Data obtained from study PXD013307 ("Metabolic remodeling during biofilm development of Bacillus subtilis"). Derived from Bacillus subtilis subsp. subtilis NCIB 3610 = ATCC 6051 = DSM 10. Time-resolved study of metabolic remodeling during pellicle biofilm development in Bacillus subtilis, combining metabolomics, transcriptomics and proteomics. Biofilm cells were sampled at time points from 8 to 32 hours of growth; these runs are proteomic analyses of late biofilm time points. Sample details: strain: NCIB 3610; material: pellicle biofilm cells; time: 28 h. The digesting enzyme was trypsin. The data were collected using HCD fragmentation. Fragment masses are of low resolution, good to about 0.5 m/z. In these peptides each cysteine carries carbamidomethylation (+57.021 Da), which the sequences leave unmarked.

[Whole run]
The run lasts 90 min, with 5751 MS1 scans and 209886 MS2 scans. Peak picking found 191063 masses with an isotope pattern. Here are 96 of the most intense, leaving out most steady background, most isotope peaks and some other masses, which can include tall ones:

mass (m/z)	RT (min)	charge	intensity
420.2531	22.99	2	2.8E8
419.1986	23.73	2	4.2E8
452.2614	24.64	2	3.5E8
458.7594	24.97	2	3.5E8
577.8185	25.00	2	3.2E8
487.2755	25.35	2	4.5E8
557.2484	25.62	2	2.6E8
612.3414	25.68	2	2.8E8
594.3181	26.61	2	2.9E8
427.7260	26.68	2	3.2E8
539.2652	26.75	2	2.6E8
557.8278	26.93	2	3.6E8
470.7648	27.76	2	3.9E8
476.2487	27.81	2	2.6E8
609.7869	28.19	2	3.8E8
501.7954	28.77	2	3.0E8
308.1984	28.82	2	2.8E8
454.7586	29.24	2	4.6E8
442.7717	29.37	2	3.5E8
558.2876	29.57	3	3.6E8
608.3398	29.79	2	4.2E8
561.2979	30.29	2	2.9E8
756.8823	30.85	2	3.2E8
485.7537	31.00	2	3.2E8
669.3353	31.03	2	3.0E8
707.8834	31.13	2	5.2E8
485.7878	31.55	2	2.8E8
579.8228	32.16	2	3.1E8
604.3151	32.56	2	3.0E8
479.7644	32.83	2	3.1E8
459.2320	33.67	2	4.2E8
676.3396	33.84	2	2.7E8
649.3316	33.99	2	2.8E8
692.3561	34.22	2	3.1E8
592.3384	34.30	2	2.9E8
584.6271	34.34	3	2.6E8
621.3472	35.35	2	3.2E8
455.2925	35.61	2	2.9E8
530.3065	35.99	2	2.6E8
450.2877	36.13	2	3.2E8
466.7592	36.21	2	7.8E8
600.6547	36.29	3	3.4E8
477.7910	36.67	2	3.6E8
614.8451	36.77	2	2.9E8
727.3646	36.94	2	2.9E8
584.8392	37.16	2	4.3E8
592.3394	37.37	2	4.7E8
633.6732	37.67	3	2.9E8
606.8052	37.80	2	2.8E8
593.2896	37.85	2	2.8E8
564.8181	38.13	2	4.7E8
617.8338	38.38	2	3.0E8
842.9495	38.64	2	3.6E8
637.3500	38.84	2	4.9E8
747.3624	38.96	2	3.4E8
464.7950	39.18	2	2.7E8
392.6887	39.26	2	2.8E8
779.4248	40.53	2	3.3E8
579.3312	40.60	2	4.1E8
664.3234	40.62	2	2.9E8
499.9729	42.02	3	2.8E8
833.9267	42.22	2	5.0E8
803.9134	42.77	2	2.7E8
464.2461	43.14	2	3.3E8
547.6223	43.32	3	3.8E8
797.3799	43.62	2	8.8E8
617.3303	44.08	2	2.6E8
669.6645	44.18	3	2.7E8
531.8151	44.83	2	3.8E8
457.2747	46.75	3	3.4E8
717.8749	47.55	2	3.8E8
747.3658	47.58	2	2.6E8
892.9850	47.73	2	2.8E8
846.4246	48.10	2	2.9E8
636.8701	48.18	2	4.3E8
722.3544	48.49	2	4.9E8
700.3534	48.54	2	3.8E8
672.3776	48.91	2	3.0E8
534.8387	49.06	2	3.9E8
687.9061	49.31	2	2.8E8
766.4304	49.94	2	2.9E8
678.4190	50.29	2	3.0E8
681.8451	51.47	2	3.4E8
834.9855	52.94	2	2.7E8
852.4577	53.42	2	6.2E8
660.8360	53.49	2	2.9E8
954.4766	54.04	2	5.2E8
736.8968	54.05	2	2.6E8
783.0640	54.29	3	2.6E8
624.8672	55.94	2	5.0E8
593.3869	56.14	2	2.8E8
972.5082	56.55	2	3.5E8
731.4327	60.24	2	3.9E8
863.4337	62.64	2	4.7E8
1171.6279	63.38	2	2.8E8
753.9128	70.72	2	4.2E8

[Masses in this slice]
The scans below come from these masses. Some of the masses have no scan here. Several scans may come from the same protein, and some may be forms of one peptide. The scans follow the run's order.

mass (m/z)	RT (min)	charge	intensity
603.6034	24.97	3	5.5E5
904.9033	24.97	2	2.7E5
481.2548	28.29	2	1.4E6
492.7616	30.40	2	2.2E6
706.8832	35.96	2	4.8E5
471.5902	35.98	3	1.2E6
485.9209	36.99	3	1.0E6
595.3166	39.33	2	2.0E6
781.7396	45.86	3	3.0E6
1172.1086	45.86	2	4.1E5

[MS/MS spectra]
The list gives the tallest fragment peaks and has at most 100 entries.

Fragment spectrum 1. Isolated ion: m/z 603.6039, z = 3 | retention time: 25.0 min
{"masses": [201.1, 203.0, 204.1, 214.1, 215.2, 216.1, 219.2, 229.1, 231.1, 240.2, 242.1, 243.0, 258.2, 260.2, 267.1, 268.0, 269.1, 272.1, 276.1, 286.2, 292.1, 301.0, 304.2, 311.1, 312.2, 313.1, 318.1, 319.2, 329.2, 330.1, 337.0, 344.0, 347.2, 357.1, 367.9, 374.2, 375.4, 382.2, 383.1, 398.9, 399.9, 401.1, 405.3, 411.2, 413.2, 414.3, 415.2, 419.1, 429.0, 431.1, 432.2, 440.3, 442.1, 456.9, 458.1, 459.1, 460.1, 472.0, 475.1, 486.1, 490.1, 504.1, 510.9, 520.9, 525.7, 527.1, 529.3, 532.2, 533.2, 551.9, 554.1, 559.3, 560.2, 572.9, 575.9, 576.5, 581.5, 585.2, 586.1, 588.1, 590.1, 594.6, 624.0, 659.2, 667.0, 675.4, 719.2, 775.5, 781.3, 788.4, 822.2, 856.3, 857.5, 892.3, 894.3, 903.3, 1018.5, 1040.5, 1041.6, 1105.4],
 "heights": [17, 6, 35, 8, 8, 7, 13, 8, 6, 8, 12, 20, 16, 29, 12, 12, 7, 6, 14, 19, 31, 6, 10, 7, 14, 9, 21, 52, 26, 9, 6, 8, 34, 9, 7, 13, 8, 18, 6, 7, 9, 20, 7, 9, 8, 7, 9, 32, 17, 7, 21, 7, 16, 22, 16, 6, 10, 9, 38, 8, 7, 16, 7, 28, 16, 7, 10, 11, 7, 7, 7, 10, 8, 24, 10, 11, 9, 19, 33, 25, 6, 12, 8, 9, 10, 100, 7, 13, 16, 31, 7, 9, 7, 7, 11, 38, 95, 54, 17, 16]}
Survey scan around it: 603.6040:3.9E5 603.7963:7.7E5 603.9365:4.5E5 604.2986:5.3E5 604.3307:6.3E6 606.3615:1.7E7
Peak assignments: 1040.5 y9 | 319.2 a3 | 347.2 b3 | 260.2 y2 or b2 | 520.9 y9²⁺ | 329.2 b3-H2O | 585.2 y10²⁺ | 1041.6 y9+i | 429.0 y7²⁺ | 775.5 y13²⁺ or b13²⁺ | 374.2 y3 | 242.1 b2-H2O or y2-H2O | 460.1 b4-H2O | 856.3 y7 | 719.2 y6
Possible identities:
1. MQSMYQPSHETDNIK, high, 98%
Source protein: Polyketide biosynthesis protein PksE (pksE, O34787)

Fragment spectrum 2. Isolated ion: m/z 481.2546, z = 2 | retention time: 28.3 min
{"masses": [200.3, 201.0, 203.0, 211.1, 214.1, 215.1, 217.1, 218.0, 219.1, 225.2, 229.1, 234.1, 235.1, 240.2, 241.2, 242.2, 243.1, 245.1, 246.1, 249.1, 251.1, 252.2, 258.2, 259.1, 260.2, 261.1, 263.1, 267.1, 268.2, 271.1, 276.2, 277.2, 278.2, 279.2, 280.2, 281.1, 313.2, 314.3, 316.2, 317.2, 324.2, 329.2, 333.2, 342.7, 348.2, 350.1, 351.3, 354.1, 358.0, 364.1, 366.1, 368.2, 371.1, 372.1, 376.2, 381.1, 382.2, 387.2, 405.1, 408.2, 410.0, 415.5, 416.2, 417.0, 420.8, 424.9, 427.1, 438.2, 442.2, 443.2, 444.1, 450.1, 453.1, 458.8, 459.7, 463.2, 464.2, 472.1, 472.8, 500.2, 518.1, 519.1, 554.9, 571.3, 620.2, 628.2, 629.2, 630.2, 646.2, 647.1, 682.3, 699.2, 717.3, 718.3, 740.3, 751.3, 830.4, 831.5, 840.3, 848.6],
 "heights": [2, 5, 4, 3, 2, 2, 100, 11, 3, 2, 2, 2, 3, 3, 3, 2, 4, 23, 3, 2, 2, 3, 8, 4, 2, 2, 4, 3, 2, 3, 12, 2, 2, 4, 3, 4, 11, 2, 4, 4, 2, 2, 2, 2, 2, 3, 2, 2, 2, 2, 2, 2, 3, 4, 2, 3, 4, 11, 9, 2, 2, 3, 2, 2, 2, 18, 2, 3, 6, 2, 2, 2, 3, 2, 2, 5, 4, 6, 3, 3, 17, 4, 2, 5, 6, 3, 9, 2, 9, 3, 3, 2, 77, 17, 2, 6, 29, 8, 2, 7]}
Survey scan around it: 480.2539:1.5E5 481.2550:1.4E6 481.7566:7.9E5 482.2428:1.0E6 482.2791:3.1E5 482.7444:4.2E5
Peak assignments: 217.1 a2 | 717.3 y6 | 830.4 y7 | 245.1 b2 | 718.3 y6+i | 518.1 y4 | 276.2 y2 | 387.2 y3-H2O | 629.2 y5-NH3 | 405.1 y3 | 646.2 y5 | 258.2 y2-H2O | 831.5 y7+i | 519.1 y4+i | 316.2 b3 | 647.1 y5+i | 500.2 y4-H2O | 630.2 y5-NH3+i
Possible identities:
1. MLAQLEEK, high, 99%
Source protein: Polyketide biosynthesis protein PksE (pksE, O34787)

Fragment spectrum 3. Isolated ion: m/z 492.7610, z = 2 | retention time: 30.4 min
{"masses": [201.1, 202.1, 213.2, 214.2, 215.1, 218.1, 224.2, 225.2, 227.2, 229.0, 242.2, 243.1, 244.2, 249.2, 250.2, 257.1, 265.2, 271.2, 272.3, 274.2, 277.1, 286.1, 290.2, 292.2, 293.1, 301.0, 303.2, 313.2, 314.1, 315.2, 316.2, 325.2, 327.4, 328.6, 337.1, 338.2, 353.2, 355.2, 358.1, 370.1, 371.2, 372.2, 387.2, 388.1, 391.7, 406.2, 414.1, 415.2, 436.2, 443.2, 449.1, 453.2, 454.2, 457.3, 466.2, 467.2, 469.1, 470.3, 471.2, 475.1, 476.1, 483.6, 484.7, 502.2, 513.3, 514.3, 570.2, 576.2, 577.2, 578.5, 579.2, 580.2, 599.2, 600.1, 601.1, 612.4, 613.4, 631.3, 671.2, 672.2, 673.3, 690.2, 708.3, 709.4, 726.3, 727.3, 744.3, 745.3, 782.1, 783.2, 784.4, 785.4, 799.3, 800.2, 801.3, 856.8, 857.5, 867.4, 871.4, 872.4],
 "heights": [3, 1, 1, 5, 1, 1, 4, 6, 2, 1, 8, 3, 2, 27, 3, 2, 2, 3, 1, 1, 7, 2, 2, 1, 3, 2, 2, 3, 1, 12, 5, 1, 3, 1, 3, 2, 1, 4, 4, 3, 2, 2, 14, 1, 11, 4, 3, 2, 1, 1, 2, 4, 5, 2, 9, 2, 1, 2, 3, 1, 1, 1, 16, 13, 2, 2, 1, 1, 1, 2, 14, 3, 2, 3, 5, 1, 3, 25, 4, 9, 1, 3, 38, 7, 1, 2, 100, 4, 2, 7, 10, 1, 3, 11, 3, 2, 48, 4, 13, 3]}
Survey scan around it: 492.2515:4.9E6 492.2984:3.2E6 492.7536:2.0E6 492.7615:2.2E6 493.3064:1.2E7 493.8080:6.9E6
Peak assignments: 708.3 y5 | 249.2 a2 | 484.7 precursor-NH3²⁺ | 579.2 y4 | 871.4 y6 | 466.2 y3 | 277.1 b2 | 709.4 y5+i | 406.2 b3 | 872.4 y6+i | 580.2 y4+i | 286.1 y2-NH3 | 303.2 y2 | 467.2 y3+i
Possible identities:
1. LYELYQR, fairly high, 95%
Source protein: Polyketide biosynthesis protein PksE (pksE, O34787)

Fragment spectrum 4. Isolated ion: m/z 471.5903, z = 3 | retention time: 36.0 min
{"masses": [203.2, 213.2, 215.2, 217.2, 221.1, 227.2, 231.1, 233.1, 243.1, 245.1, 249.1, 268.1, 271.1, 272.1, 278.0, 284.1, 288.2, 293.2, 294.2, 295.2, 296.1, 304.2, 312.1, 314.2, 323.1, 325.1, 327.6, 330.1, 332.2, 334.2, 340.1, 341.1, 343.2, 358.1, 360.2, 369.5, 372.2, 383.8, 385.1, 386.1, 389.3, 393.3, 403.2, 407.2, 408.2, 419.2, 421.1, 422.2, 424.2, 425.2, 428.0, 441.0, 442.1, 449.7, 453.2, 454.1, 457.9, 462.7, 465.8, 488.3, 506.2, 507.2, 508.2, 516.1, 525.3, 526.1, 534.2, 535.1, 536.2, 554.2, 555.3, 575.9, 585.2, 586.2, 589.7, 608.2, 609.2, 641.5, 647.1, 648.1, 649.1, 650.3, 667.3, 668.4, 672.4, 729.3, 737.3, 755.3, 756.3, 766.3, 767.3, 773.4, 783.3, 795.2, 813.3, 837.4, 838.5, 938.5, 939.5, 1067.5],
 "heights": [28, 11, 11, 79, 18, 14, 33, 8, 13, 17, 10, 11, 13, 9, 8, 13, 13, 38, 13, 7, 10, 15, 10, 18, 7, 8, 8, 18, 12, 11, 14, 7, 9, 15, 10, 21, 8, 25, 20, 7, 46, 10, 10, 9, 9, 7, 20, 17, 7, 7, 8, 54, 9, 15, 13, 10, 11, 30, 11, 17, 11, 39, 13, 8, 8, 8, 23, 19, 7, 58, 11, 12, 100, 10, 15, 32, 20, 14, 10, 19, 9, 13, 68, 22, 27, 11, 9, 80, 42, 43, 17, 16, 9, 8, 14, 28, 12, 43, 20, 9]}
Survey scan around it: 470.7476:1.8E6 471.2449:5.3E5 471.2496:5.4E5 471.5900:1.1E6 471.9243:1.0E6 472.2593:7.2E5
Peak assignments: 585.2 y10²⁺ | 217.2 a2 | 667.3 y5 | 554.2 y4 | 441.0 y3 | 766.3 y6 | 938.5 y8 | 837.4 y7 | 383.8 y6²⁺ | 534.2 y9²⁺ | 668.4 y5+i | 939.5 y8+i | 767.3 y6+i | 245.1 b2 | 304.2 y2 | 650.3 y11²⁺ or y5-NH3 | 838.5 y7+i | 465.8 precursor-H2O³⁺ | 1067.5 y9 | 442.1 y3+i | 419.2 y7²⁺ | 424.2 y3-NH3
Possible identities:
1. LMTETAVLLHER, high, 99%
Source protein: Polyketide biosynthesis protein PksE (pksE, O34787)

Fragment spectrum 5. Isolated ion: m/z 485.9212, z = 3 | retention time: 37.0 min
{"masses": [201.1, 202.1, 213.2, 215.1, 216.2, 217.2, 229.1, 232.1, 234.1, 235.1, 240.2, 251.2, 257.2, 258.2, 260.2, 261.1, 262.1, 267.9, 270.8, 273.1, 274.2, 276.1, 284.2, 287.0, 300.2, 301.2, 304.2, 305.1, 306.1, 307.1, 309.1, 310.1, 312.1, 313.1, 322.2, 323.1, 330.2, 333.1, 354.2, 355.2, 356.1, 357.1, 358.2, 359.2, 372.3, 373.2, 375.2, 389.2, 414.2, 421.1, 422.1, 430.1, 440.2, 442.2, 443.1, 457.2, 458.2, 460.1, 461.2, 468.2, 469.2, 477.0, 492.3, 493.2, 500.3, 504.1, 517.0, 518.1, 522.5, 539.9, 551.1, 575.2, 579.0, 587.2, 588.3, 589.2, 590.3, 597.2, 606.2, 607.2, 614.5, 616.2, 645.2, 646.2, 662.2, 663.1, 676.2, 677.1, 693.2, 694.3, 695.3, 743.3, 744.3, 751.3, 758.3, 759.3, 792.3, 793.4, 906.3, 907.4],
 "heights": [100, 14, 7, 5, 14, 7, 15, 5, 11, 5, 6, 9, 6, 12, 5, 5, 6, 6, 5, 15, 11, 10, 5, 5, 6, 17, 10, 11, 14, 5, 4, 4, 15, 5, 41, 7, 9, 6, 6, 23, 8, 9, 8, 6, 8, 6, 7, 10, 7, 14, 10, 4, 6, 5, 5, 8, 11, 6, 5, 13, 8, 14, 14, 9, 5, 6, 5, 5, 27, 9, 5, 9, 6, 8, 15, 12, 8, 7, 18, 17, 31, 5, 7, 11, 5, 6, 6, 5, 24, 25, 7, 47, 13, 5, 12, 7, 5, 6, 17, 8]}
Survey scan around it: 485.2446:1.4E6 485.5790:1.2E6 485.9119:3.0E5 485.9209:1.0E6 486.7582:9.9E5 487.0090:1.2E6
Peak assignments: 201.1 a2 | 743.3 y7 | 614.5 y11²⁺ | 522.5 y9²⁺ | 906.3 y8 | 229.1 b2 | 477.0 b9²⁺ | 744.3 y7+i | 646.2 y6 or b12-H2O²⁺ | 389.2 y3 | 276.1 y2 | 575.2 y5 | 357.1 b6²⁺ | 907.4 y8+i | 300.2 b3 | 504.1 y4
Possible identities:
1. DIALHYPAADIEK, high, 99%
Source protein: Polyketide biosynthesis protein PksE (pksE, O34787)

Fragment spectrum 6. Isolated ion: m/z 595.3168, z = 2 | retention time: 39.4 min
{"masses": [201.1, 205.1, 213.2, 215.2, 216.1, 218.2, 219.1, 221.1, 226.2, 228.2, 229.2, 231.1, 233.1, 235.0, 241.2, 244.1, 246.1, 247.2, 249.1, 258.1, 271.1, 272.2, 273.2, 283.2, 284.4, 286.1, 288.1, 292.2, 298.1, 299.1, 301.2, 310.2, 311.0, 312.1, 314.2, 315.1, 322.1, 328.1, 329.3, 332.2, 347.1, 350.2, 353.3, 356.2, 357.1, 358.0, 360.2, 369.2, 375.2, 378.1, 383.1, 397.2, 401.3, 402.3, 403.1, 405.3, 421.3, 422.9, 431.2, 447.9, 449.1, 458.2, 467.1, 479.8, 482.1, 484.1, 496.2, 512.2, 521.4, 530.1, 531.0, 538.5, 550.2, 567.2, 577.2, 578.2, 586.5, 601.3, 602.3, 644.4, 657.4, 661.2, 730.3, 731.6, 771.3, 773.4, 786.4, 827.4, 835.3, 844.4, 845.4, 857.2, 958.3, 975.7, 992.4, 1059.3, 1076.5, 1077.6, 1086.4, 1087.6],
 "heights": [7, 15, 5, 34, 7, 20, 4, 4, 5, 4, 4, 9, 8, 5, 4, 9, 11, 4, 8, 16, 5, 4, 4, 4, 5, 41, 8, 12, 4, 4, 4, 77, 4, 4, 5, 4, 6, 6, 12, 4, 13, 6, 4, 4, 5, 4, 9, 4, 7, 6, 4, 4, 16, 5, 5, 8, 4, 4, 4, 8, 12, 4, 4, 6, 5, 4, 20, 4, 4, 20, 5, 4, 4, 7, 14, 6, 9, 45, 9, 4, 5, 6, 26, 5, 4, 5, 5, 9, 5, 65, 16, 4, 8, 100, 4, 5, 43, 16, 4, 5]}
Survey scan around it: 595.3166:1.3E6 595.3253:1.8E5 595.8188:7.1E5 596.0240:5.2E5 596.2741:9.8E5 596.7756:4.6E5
Peak assignments: 844.4 y7 | 601.3 y5 | 1076.5 y9 | 215.2 b2 | 730.3 y6 | 845.4 y7+i | 401.3 y3 | 1077.6 y9+i | 292.2 y5-H2O²⁺ | 602.3 y5+i | 586.5 precursor-H2O²⁺ | 827.4 y7-NH3 | 288.1 y2 | 328.1 b3-H2O | 402.3 y3+i | 271.1 y2-NH3 | 771.3 b7-H2O
Possible identities:
1. ITMNEAELLR, high, 99%
Source protein: Polyketide biosynthesis protein PksE (pksE, O34787)

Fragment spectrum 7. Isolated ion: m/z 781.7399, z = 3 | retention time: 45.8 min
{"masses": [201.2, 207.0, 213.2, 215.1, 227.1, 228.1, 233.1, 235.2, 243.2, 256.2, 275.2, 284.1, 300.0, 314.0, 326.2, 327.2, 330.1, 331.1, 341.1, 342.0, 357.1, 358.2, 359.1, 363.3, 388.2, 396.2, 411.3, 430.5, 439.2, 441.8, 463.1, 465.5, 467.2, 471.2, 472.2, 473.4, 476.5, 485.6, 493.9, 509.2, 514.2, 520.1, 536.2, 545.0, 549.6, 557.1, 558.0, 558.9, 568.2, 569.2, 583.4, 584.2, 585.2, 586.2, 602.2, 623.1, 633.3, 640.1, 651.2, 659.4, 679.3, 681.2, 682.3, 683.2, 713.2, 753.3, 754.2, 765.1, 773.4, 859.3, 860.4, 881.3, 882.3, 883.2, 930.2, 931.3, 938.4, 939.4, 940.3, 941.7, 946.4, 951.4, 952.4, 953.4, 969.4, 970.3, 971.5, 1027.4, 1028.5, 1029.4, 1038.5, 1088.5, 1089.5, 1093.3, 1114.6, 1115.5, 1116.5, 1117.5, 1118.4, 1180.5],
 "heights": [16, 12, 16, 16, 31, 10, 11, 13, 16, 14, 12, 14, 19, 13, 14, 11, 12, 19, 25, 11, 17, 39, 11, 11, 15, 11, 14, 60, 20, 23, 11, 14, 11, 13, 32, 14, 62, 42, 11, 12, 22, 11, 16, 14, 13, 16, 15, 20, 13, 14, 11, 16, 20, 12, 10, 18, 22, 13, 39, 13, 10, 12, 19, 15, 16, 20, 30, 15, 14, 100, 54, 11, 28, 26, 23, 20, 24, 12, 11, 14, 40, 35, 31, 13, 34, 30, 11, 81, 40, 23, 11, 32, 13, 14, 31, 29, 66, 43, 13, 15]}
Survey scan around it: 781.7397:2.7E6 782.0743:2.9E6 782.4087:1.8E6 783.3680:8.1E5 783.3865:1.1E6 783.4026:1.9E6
Peak assignments: 859.3 y7 | 1027.4 y9 | 1116.5 b10 | 860.4 y7+i | 1117.5 b10+i | 1028.5 y9+i | 951.4 b9-H2O | 969.4 b9 | 1114.6 y10 | 441.8 b8²⁺ | 633.3 y5 | 753.3 b7 | 558.9 b10²⁺ | 682.3 b6 | 357.1 b3 | 388.2 y3 | 275.2 y2
Possible identities:
1. ISRPEVAESFLSPAPENMLQK, high, 99%
Source protein: Polyketide biosynthesis protein PksE (pksE, O34787)

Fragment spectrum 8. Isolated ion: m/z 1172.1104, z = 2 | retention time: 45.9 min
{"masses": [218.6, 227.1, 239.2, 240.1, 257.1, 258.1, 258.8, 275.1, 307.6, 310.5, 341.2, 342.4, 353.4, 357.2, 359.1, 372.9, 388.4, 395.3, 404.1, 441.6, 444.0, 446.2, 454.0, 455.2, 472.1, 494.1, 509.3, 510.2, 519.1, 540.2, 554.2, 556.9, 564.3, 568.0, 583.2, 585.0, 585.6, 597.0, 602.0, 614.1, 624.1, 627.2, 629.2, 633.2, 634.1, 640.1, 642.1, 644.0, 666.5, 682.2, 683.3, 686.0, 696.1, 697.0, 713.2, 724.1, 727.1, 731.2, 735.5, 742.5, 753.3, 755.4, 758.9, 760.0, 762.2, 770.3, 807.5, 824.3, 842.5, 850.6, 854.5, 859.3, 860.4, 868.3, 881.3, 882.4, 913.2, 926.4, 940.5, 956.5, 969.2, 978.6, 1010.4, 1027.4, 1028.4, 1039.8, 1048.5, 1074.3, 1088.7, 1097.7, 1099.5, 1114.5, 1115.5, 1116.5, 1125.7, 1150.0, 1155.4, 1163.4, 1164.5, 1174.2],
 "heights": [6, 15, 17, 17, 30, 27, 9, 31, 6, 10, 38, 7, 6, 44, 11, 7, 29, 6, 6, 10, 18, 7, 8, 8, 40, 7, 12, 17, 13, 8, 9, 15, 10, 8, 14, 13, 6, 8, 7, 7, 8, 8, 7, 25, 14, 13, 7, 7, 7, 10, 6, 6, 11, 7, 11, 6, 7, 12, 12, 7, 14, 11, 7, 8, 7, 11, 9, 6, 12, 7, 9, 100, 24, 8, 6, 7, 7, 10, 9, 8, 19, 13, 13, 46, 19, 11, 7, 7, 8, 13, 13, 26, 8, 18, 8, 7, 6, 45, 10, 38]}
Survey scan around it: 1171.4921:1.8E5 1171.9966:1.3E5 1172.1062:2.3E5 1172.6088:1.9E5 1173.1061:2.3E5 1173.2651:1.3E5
Same neutral mass as scan 7, in a different charge state and at about the same time. Recurring here: scan 7's b3, b7, b10, y2, y5, y7, y9 and y10.
Peak assignments: 859.3 y7 | 1027.4 y9 | 1163.4 precursor-H2O²⁺ | 357.2 b3 | 275.1 y2 | 257.1 y2-H2O | 1114.5 y10 | 633.2 y5 | 860.4 y7+i | 1028.4 y9+i | 1116.5 b10 | 753.3 b7 | 583.2 b5 | 634.1 y5+i | 519.1 y4 | 1099.5 b10-NH3 | 978.6 b18²⁺ | 882.4 b8 | 762.2 y6
Possible identities:
1. ISRPEVAESFLSPAPENMLQK, high, 99%
Source protein: Polyketide biosynthesis protein PksE (pksE, O34787)

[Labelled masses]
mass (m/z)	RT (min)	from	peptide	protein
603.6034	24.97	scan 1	MQSMYQPSHETDNIK	pksE
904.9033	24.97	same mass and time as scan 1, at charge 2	MQSMYQPSHETDNIK	pksE
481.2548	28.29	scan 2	MLAQLEEK	pksE
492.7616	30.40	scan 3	LYELYQR	pksE
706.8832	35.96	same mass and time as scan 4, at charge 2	LMTETAVLLHER	pksE
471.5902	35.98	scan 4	LMTETAVLLHER	pksE
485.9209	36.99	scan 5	DIALHYPAADIEK	pksE
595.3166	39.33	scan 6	ITMNEAELLR	pksE
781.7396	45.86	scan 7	ISRPEVAESFLSPAPENMLQK	pksE
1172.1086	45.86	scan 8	ISRPEVAESFLSPAPENMLQK	pksE

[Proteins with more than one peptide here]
- Scans 1, 2, 3, 4, 5, 6, 7 and 8: 7 peptides of Polyketide biosynthesis protein PksE (pksE, O34787). These scans cover residues 451-471, 478-487, 620-626, 637-644, 656-668 and 738-764 of its 767 residues.